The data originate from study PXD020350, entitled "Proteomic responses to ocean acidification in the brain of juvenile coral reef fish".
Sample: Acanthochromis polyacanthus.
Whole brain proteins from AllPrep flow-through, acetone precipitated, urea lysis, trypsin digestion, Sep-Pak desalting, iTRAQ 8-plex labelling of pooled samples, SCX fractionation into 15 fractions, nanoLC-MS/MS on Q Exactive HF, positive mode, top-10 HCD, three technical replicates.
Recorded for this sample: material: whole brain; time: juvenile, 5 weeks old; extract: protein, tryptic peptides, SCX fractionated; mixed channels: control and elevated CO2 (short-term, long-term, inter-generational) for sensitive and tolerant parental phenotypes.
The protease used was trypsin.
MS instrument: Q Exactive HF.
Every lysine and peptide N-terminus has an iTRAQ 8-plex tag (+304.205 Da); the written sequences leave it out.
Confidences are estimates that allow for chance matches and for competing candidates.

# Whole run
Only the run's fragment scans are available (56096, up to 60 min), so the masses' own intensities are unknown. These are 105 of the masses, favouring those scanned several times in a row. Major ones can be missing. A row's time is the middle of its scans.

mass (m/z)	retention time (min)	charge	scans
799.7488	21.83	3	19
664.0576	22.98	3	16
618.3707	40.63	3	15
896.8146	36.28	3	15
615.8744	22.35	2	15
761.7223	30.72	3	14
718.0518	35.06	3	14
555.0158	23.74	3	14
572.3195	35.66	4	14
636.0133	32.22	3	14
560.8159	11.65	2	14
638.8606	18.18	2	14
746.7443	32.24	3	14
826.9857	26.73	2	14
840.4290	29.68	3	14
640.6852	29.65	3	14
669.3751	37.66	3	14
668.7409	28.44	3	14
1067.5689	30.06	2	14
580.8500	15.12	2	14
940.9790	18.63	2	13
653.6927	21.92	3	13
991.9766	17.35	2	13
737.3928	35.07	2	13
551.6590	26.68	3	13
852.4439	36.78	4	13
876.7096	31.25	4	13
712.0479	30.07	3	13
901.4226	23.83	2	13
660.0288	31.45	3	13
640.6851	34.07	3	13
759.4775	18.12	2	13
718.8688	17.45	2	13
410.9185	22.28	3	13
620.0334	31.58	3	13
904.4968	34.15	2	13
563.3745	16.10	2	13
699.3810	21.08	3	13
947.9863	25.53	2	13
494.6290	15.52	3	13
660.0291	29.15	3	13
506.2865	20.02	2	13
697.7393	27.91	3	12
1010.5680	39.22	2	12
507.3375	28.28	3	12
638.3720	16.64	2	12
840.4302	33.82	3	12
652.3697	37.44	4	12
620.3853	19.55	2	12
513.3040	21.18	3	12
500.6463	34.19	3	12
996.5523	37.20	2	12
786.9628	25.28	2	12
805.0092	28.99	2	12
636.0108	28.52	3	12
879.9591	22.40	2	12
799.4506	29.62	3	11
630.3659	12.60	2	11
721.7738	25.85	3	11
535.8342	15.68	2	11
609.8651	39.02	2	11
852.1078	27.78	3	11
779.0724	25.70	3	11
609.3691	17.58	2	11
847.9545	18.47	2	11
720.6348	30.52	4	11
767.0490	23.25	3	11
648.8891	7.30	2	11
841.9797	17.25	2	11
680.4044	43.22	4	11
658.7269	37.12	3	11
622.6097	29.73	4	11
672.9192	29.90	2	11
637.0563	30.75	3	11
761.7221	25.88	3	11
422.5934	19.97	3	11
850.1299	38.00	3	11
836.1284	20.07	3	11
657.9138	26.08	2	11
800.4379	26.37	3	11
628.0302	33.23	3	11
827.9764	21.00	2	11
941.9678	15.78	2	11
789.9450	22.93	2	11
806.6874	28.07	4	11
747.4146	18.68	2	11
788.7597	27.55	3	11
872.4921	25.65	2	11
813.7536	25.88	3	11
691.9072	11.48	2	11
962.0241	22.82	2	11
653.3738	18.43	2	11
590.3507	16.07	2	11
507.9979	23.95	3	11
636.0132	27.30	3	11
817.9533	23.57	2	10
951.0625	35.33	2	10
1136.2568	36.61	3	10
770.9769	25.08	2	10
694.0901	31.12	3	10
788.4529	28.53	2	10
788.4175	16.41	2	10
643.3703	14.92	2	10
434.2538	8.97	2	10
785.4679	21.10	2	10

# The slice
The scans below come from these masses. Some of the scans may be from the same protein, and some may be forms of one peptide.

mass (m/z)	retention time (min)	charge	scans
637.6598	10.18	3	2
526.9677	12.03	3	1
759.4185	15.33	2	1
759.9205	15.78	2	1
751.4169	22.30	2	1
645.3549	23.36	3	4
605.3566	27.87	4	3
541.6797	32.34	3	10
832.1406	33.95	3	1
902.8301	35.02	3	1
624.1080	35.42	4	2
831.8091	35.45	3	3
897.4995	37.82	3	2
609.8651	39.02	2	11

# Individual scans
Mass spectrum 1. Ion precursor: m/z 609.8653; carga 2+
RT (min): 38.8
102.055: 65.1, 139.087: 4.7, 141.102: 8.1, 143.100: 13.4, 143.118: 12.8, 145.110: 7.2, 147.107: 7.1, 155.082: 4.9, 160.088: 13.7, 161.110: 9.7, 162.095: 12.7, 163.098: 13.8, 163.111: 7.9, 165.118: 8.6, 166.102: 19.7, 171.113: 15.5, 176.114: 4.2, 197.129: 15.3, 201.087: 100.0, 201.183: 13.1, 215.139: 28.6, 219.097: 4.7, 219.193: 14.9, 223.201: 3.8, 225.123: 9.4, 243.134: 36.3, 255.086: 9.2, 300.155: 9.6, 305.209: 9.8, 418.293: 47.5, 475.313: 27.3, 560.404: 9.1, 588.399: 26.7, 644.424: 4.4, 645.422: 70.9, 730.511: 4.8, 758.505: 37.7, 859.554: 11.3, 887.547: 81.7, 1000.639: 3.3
Putative IDs:
  LGLGLELEA [0.99]
Assignments: 219.10 [y2], 418.29 [b1], 475.31 [b2], 588.40 [b3], 645.42 [b4], 758.51 [b5], 887.55 [b6], 1000.64 [b7], 201.09 [y2-H2O], 560.40 [a3], 730.51 [a5], 859.55 [a6], 143.12 [internal GL-CO], 171.11 [internal GL], 215.14 [internal LE-CO], 225.12 [internal LE-H2O], 243.13 [internal LE], 300.16 [internal GLE], 102.06 [imm E], 305.21 [tag ion]

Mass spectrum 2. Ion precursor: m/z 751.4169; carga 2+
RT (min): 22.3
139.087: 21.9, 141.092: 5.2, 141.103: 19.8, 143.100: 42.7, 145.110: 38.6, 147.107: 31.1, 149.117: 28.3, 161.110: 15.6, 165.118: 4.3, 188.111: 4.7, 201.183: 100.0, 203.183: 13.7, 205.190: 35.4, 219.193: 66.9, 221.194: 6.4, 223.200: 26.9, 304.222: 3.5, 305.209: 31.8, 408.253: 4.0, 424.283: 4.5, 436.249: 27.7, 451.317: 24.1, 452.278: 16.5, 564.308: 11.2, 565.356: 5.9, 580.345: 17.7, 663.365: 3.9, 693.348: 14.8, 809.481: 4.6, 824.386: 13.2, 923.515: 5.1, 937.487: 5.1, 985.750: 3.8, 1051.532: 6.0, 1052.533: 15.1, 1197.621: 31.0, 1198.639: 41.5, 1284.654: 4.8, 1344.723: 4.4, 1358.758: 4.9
Putative IDs:
  MQEMLNK [0.99]
Assignments: 451.32 [y1], 565.36 [y2], 809.48 [y4], 436.25 [b1], 564.31 [b2], 693.35 [b3], 824.39 [b4], 408.25 [a1], 305.21 [tag ion]

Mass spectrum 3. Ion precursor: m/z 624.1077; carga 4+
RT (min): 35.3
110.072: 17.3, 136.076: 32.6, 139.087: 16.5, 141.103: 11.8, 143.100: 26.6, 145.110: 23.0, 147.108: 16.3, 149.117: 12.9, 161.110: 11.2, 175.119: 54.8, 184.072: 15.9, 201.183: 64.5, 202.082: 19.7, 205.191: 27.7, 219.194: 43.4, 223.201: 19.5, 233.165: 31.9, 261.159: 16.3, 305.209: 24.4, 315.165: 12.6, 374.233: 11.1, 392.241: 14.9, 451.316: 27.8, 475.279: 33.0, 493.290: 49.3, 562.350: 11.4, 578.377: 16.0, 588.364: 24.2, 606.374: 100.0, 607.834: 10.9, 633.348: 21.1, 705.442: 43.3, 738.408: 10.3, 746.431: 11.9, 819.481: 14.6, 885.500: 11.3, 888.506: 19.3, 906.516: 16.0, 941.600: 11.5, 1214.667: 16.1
Putative IDs:
  STLVNSLFLTDLYKDR [0.99]
Assignments: 175.12 [y1], 885.50 [y4], 1214.67 [y7], 607.83 [y7²⁺], 392.24 [b1], 493.29 [b2], 606.37 [b3], 705.44 [b4], 819.48 [b5], 906.52 [b6], 475.28 [b2-H2O], 588.36 [b3-H2O], 888.51 [b6-H2O], 578.38 [a3], 184.07 [internal NS-H2O], 202.08 [internal NS], 233.17 [internal LF-CO], 261.16 [internal LF], 315.17 [internal NSL], 136.08 [imm Y], 305.21 [tag ion]

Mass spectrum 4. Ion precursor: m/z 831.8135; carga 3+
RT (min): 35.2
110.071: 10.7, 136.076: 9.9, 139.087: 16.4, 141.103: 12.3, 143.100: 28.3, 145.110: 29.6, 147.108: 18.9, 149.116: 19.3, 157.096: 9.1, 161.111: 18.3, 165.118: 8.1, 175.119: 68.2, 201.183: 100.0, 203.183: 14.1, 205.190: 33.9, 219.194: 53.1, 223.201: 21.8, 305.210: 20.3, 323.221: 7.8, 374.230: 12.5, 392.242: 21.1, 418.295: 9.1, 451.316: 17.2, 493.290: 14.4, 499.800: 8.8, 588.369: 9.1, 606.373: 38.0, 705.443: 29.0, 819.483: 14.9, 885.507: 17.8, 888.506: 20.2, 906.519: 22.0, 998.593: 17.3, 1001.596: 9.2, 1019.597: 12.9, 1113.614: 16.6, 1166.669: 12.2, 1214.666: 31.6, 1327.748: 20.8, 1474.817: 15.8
Same neutral mass as scan 3, in a different charge state and at about the same time. Recurring here: that scan's b2, b3, b4, b5, b6, y1, y4 and y7.
Putative IDs:
  STLVNSLFLTDLYKDR [0.99]
Assignments: 175.12 [y1], 885.51 [y4], 998.59 [y5], 499.80 [y5²⁺], 1113.61 [y6], 1214.67 [y7], 1327.75 [y8], 1474.82 [y9], 392.24 [b1], 493.29 [b2], 606.37 [b3], 705.44 [b4], 819.48 [b5], 906.52 [b6], 1019.60 [b7], 1166.67 [b8], 588.37 [b3-H2O], 888.51 [b6-H2O], 1001.60 [b7-H2O], 136.08 [imm Y], 305.21 [tag ion]

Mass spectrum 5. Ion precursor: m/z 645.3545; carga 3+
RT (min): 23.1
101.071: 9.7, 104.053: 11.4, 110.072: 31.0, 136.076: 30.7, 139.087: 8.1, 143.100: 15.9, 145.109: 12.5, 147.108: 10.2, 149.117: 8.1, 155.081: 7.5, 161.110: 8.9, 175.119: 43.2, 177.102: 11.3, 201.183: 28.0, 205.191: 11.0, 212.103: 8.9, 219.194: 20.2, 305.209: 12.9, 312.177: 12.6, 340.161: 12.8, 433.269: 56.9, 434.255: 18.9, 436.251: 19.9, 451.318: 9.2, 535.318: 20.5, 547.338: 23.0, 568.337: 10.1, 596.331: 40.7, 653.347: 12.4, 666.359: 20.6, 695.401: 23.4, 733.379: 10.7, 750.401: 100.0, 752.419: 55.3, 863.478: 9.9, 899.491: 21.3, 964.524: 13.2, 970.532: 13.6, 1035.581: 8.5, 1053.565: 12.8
Putative IDs:
  QYVGFATLPNQVHR [0.99]
Assignments: 175.12 [y1], 312.18 [y2], 653.35 [y5], 750.40 [y6], 863.48 [y7], 964.52 [y8], 1035.58 [y9], 433.27 [b1], 596.33 [b2], 695.40 [b3], 752.42 [b4], 899.49 [b5], 970.53 [b6], 733.38 [y6-NH3], 1053.57 [b7-H2O], 568.34 [a2], 212.10 [internal PN], 340.16 [internal PNQ], 101.07 [imm Q], 110.07 [imm H], 136.08 [imm Y], 305.21 [tag ion]

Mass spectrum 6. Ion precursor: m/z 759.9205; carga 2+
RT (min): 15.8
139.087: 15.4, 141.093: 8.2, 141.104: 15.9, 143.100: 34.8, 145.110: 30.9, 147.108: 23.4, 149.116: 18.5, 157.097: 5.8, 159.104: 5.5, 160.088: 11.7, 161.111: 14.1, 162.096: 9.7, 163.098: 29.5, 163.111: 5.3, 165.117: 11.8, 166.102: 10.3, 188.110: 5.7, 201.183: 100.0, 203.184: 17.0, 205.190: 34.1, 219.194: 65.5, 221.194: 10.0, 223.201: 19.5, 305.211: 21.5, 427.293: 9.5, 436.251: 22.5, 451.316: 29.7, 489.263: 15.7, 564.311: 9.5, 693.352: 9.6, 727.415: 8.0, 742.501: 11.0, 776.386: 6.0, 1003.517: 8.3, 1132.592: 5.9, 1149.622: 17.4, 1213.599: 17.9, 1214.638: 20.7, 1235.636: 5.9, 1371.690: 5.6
Putative IDs:
  MQEM(+15.99)LNK isolated at M+1 [0.50]
Assignments: 451.32 [y1], 436.25 [b1], 564.31 [b2], 693.35 [b3], 776.39 [b4-CH4SO], 1003.52 [b6-CH4SO], 727.42 [prec-CH4SO²⁺], 305.21 [tag ion]

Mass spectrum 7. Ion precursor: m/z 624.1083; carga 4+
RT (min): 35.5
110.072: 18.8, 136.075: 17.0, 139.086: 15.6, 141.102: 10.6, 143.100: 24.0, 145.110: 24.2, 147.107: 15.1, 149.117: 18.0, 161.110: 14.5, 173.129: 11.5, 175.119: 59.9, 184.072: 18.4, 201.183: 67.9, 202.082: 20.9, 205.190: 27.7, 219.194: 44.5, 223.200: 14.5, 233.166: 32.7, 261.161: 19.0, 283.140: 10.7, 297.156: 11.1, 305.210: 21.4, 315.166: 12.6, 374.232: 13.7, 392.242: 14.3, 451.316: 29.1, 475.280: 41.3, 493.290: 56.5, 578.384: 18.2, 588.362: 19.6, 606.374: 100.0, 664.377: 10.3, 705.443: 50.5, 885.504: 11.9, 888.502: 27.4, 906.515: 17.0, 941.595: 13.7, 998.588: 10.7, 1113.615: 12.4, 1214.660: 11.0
The same precursor as scan 3 and at about the same time. The peaks in common include that scan's b1, b2, b3, b4, b6, y1, y4 and y7.
Putative IDs:
  STLVNSLFLTDLYKDR [0.99]
Assignments: 175.12 [y1], 885.50 [y4], 998.59 [y5], 1113.62 [y6], 1214.66 [y7], 664.38 [y8²⁺], 392.24 [b1], 493.29 [b2], 606.37 [b3], 705.44 [b4], 906.52 [b6], 475.28 [b2-H2O], 588.36 [b3-H2O], 888.50 [b6-H2O], 578.38 [a3], 184.07 [internal NS-H2O], 202.08 [internal NS], 297.16 [internal NSL-H2O], 315.17 [internal NSL], 136.08 [imm Y], 305.21 [tag ion]

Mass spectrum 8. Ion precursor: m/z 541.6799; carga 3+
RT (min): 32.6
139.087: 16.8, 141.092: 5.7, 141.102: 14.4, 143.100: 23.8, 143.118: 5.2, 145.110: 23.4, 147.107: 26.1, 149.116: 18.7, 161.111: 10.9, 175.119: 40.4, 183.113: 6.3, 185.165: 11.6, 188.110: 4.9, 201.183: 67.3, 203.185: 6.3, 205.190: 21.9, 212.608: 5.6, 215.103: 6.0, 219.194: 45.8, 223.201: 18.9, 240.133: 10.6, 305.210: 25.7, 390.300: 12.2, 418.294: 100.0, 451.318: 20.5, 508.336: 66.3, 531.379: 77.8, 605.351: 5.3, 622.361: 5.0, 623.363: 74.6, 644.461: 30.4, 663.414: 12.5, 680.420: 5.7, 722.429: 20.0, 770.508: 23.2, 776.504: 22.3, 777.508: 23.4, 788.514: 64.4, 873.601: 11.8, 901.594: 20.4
Putative IDs:
  LILSGLVDGK [0.99]
Assignments: 451.32 [y1], 508.34 [y2], 623.36 [y3], 722.43 [y4], 418.29 [b1], 531.38 [b2], 644.46 [b3], 788.51 [b5], 901.59 [b6], 605.35 [y3-H2O], 770.51 [b5-H2O], 390.30 [a1], 873.60 [a6], 215.10 [internal VD], 305.21 [tag ion]

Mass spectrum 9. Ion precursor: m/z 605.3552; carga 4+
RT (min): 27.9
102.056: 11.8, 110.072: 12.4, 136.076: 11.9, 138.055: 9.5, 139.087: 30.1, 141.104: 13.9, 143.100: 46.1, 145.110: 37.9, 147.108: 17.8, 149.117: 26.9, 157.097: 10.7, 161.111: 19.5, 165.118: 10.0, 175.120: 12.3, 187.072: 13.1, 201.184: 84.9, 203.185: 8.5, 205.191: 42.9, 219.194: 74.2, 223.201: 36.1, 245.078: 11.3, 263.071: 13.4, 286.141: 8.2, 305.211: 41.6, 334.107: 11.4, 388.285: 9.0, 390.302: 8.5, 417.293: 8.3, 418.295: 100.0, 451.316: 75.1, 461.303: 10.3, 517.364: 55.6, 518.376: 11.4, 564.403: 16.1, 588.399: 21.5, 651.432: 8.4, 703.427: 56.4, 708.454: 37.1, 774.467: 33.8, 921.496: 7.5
Putative IDs: no peptide assigned

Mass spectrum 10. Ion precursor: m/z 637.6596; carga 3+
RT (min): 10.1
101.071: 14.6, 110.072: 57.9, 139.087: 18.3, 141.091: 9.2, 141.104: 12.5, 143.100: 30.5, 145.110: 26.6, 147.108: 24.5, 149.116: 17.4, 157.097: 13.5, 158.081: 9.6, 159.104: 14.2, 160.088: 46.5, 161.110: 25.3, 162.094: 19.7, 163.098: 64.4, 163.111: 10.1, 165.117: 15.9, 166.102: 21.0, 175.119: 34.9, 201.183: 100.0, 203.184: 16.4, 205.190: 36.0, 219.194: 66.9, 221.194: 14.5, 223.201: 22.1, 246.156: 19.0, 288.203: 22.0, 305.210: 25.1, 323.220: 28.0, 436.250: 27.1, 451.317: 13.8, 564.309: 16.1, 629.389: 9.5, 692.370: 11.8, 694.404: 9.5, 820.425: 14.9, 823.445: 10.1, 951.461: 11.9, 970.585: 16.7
Putative IDs:
  MQQQMHEKDQ [0.99]
Assignments: 694.40 [y3], 823.45 [y4], 436.25 [b1], 564.31 [b2], 692.37 [b3], 820.43 [b4], 951.46 [b5], 101.07 [imm Q], 110.07 [imm H], 305.21 [tag ion]

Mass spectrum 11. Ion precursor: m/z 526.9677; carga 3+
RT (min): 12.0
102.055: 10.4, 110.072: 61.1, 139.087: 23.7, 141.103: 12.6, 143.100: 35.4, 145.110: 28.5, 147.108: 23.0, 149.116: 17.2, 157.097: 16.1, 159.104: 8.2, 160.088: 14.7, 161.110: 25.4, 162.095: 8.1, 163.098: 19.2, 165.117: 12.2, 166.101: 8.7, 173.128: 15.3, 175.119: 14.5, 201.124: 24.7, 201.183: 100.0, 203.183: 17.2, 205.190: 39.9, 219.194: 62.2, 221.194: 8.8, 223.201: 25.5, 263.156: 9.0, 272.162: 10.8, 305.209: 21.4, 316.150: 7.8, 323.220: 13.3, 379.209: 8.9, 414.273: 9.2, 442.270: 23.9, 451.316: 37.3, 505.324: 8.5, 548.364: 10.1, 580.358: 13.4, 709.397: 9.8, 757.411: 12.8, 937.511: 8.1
Putative IDs:
  HTVDIEEK [0.99]
Assignments: 451.32 [y1], 580.36 [y2], 709.40 [y3], 937.51 [y5], 442.27 [b1], 272.16 [b2²⁺], 757.41 [b4], 379.21 [b4²⁺], 263.16 [b2-H2O²⁺], 414.27 [a1], 316.15 [internal TVD], 102.06 [imm E], 110.07 [imm H], 305.21 [tag ion]

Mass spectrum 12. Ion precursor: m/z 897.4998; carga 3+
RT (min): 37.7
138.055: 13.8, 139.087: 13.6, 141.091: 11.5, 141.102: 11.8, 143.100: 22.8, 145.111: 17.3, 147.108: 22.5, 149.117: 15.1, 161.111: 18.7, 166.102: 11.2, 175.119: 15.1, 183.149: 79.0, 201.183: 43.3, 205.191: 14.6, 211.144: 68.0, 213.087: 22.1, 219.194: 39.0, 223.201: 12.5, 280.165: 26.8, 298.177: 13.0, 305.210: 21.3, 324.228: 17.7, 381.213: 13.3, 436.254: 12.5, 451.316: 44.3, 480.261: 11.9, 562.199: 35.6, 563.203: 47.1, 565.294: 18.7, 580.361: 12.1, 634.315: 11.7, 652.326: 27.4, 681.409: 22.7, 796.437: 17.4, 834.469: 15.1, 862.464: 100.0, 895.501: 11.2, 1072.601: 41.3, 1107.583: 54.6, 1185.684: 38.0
Putative IDs:
  MESPIPILPLSTPDVDTEK [0.99]
Assignments: 451.32 [y1], 580.36 [y2], 681.41 [y3], 796.44 [y4], 895.50 [y5], 1107.58 [y7], 436.25 [b1], 565.29 [b2], 652.33 [b3], 862.46 [b5], 1072.60 [b7], 1185.68 [b8], 634.32 [b3-H2O], 834.47 [a5], 280.17 [internal SPI-H2O], 298.18 [internal SPI], 324.23 [internal IPI]

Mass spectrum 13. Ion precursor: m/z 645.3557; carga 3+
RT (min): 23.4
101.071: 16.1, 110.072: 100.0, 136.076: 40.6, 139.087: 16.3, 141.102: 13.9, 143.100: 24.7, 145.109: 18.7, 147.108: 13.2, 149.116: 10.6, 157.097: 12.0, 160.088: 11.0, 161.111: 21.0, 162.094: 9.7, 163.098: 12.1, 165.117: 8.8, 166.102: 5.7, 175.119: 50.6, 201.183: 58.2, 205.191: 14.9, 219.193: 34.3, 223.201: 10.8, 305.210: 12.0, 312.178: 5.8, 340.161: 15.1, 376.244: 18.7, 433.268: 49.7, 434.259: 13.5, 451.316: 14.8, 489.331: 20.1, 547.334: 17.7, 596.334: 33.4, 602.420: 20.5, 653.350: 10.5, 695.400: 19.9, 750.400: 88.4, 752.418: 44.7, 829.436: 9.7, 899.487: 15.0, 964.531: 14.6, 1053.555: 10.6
The same precursor as scan 5 and at about the same time. The peaks in common include that scan's b3, b4, b5, y1, y2, y5, y6 and y8.
Putative IDs:
  QYVGFATLPNQVHR [0.99]
Assignments: 175.12 [y1], 312.18 [y2], 653.35 [y5], 750.40 [y6], 964.53 [y8], 433.27 [b1], 596.33 [b2], 695.40 [b3], 752.42 [b4], 899.49 [b5], 1053.56 [b7-H2O], 157.10 [internal VG], 340.16 [internal PNQ], 101.07 [imm Q], 110.07 [imm H], 136.08 [imm Y], 305.21 [tag ion]

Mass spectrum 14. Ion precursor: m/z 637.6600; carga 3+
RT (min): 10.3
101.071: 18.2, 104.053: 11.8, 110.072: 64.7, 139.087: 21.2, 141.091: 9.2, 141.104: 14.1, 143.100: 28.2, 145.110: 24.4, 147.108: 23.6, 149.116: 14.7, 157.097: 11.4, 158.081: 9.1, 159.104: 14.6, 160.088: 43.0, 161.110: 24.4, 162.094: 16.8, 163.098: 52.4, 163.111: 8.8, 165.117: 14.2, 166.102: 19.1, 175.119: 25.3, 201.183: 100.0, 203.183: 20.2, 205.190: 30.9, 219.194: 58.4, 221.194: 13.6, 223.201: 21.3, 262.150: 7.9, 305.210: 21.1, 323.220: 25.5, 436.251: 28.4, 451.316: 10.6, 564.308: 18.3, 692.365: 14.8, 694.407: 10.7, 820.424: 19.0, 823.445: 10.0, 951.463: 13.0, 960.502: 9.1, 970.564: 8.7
The same precursor as scan 10 and at about the same time. Recurring here: scan 10's b1, b2, b3, b4, b5, y3 and y4.
Putative IDs:
  MQQQMHEKDQ [0.99]
Assignments: 694.41 [y3], 823.45 [y4], 960.50 [y5], 436.25 [b1], 564.31 [b2], 692.37 [b3], 820.42 [b4], 951.46 [b5], 101.07 [imm Q], 104.05 [imm M], 110.07 [imm H], 305.21 [tag ion]

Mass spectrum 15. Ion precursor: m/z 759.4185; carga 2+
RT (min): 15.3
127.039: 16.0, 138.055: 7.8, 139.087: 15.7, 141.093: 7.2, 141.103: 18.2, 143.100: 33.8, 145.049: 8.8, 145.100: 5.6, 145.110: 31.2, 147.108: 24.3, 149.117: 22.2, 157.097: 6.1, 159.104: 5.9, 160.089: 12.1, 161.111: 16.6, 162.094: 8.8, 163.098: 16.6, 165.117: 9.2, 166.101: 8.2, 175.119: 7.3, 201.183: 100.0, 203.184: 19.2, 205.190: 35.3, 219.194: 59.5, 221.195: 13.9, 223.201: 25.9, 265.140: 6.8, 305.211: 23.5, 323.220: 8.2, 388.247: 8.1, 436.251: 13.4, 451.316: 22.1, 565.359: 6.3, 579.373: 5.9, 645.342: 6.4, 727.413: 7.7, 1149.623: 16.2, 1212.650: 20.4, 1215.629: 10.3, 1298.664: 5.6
Relative to scan 2, the neutral mass is about 16.00 Da heavier. Recurring here: that scan's b1, y1 and y2.
Putative IDs:
  MQEM(+15.99)LNK [0.90]
Assignments: 451.32 [y1], 565.36 [y2], 436.25 [b1], 305.21 [tag ion]

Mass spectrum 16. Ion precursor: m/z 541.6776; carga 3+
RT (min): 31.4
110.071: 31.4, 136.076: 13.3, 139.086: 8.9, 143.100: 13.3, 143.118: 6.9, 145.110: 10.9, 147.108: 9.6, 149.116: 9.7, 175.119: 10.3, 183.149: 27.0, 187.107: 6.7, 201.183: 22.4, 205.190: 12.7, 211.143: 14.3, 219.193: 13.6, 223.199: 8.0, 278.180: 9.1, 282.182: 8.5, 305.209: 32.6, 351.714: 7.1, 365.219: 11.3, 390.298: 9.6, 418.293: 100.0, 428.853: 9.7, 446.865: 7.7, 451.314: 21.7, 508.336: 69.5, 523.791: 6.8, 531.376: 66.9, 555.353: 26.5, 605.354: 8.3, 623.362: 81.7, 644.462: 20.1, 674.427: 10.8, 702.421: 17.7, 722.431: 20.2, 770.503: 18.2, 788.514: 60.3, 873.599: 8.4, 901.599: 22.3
The same precursor as scan 8. Shared peaks include that scan's b2, b3, b5, b6, y1, y2, y3 and y4.
Putative IDs:
  LILSGLVDGK [0.90]
Assignments: 451.31 [y1], 508.34 [y2], 623.36 [y3], 722.43 [y4], 418.29 [b1], 531.38 [b2], 644.46 [b3], 788.51 [b5], 901.60 [b6], 605.35 [y3-H2O], 770.50 [b5-H2O], 390.30 [a1], 873.60 [a6], 305.21 [tag ion]

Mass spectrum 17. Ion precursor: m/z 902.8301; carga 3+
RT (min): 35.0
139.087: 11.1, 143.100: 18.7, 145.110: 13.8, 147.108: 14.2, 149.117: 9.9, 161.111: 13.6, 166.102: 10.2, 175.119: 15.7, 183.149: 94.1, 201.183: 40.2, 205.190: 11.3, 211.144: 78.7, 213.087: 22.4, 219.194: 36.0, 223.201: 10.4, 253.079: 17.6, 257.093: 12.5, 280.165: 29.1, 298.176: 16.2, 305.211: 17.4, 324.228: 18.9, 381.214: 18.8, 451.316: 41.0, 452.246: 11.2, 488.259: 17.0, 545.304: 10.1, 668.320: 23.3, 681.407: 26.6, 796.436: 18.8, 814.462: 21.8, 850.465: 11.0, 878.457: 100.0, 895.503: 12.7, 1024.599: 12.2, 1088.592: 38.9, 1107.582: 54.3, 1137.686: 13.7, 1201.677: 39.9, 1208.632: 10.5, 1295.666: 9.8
Compared with scan 12, this peptide measures about 15.99 Da heavier. Recurring here: that scan's y1, y3, y4, y5 and y7. Moved by the same mass: scan 12's b1 to 452.25, b3 to 668.32, b5 to 878.46, b7 to 1088.59, b8 to 1201.68.
Putative IDs:
  M(+15.99)ESPIPILPLSTPDVDTEK [0.99]
Assignments: 451.32 [y1], 681.41 [y3], 796.44 [y4], 895.50 [y5], 1107.58 [y7], 1208.63 [y8], 1295.67 [y9], 452.25 [b1], 668.32 [b3], 878.46 [b5], 1088.59 [b7], 1201.68 [b8], 814.46 [b5-CH4SO], 1024.60 [b7-CH4SO], 1137.69 [b8-CH4SO], 850.47 [a5], 280.17 [internal SPI-H2O], 298.18 [internal SPI], 324.23 [internal IPI], 305.21 [tag ion]

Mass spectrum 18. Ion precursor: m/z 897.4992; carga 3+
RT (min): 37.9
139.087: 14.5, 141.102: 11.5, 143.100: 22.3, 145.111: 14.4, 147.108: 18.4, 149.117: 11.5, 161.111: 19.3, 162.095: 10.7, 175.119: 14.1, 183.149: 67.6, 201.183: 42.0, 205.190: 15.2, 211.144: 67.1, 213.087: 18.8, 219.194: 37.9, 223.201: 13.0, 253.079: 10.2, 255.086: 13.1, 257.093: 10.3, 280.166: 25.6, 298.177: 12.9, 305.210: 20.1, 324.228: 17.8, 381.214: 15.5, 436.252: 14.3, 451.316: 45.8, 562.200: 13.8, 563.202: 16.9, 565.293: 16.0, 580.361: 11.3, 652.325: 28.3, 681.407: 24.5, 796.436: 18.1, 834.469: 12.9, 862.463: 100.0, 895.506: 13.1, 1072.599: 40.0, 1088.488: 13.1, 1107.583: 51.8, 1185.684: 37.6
The same precursor as scan 12 and at about the same time. Recurring here: that scan's b7, b8, y1, y2, y3, y4, y5 and y7.
Putative IDs:
  MESPIPILPLSTPDVDTEK [0.99]
Assignments: 451.32 [y1], 580.36 [y2], 681.41 [y3], 796.44 [y4], 895.51 [y5], 1107.58 [y7], 436.25 [b1], 565.29 [b2], 652.33 [b3], 862.46 [b5], 1072.60 [b7], 1185.68 [b8], 834.47 [a5], 183.15 [internal PI-CO], 211.14 [internal PI], 213.09 [internal PD], 280.17 [internal SPI-H2O], 298.18 [internal SPI], 324.23 [internal IPI], 305.21 [tag ion]

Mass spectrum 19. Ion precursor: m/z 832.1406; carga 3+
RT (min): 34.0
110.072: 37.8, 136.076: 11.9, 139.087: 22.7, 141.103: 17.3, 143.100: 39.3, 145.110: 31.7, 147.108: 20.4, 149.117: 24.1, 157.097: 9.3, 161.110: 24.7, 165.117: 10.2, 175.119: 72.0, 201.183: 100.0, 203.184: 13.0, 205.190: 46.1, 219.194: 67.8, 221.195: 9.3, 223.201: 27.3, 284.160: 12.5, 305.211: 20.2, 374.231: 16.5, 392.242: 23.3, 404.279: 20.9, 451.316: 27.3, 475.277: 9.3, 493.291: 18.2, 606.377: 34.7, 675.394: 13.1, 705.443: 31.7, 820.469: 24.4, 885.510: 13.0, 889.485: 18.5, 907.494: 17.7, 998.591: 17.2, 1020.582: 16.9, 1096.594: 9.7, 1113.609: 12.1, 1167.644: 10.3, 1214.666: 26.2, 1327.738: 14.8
Relative to scan 4, the neutral mass is about 0.98 Da heavier. The peaks in common include scan 4's b3, b4, y1, y4, y5, y6, y7 and y8. Shifted by that mass: that scan's b5 to 820.47, b6 to 907.49, b7 to 1020.58, b8 to 1167.64.
Putative IDs:
  STLVN(+0.98)SLFLTDLYKDR [0.99]
Assignments: 175.12 [y1], 885.51 [y4], 998.59 [y5], 1113.61 [y6], 1214.67 [y7], 1327.74 [y8], 392.24 [b1], 493.29 [b2], 606.38 [b3], 705.44 [b4], 820.47 [b5], 907.49 [b6], 1020.58 [b7], 1167.64 [b8], 1096.59 [y6-NH3], 475.28 [b2-H2O], 889.49 [b6-H2O], 136.08 [imm Y], 305.21 [tag ion]

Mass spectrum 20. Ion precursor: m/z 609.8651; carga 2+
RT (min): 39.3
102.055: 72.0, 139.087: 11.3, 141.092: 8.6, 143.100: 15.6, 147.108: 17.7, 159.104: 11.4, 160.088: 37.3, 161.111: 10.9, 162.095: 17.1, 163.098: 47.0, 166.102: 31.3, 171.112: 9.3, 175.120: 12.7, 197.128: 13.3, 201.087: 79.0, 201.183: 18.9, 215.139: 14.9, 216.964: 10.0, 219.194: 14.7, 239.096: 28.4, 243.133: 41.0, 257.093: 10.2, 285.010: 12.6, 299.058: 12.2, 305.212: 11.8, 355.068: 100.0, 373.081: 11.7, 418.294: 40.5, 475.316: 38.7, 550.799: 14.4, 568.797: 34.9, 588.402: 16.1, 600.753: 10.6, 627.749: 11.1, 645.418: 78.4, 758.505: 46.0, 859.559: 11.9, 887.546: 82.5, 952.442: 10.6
Same precursor as scan 1 and at about the same time. The peaks in common include that scan's b1, b2, b3, b4, b5 and b6.
Putative IDs:
  LGLGLELEA [0.99]
Assignments: 418.29 [b1], 475.32 [b2], 588.40 [b3], 645.42 [b4], 758.51 [b5], 887.55 [b6], 201.09 [y2-H2O], 102.06 [imm E], 305.21 [tag ion]

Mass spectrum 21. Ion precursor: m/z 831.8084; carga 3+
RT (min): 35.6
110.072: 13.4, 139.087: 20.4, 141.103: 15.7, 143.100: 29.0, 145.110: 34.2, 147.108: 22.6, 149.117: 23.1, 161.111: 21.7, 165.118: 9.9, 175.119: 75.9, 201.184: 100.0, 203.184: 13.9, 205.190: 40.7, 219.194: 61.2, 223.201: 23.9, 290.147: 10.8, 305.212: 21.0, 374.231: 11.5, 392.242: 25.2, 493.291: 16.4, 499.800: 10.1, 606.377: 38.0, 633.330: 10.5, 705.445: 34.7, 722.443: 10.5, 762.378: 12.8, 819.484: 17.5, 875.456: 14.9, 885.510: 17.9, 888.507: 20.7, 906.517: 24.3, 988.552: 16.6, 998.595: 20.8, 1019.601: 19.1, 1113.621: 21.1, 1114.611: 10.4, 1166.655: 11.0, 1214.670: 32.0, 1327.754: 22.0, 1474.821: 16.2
Same neutral mass as scan 7, at another charge and at about the same time. Shared peaks include that scan's b3, b4, b6, y1, y4, y5, y6 and y7.
Putative IDs:
  STLVNSLFLTDLYKDR [0.99]
Assignments: 175.12 [y1], 290.15 [y2], 722.44 [y3], 885.51 [y4], 998.60 [y5], 499.80 [y5²⁺], 1113.62 [y6], 1214.67 [y7], 1327.75 [y8], 1474.82 [y9], 392.24 [b1], 493.29 [b2], 606.38 [b3], 705.45 [b4], 819.48 [b5], 906.52 [b6], 1019.60 [b7], 888.51 [b6-H2O], 305.21 [tag ion]

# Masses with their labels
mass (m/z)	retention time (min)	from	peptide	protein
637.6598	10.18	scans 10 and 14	MQQQMHEKDQ	Septin (A0A3Q1GLG8)
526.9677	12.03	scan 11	HTVDIEEK	Septin (A0A3Q1GLG8)
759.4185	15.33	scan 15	MQEM(+15.99)LNK	Septin (A0A3Q1GLG8)
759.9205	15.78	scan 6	MQEM(+15.99)LNK isolated at M+1 (uncertain)	Septin (A0A3Q1GLG8), if the peptide is right
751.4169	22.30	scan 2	MQEMLNK	Septin (A0A3Q1GLG8)
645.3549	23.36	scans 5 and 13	QYVGFATLPNQVHR	Septin (A0A3Q1GLG8)
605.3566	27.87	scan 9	unknown	-
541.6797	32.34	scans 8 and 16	LILSGLVDGK	Non-selective voltage-gated ion channel VDAC2 (A0A3Q1EJC2)
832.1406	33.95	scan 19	STLVN(+0.98)SLFLTDLYKDR	Septin (A0A3Q1GLG8)
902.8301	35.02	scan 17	M(+15.99)ESPIPILPLSTPDVDTEK	Septin (A0A3Q1GLG8)
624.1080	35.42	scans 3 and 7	STLVNSLFLTDLYKDR	Septin (A0A3Q1GLG8)
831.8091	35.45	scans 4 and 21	STLVNSLFLTDLYKDR	Septin (A0A3Q1GLG8)
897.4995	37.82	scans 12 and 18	MESPIPILPLSTPDVDTEK	Septin (A0A3Q1GLG8)
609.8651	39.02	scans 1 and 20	LGLGLELEA	Non-selective voltage-gated ion channel VDAC2 (A0A3Q1EJC2)

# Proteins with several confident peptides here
- Scans 1, 8, 16 and 20: 2 peptides of Non-selective voltage-gated ion channel VDAC2 (A0A3Q1EJC2). These scans cover residues 257-266 and 275-283 of its 283 residues.
- Scans 2, 3, 4, 5, 7, 10, 11, 12, 13, 14, 15, 17, 18, 19 and 21: 6 peptides of Septin (A0A3Q1GLG8). These scans cover residues 28-41, 63-78, 96-103, 330-348 and 360-376 of its 376 residues. Scan 6 may belong here too.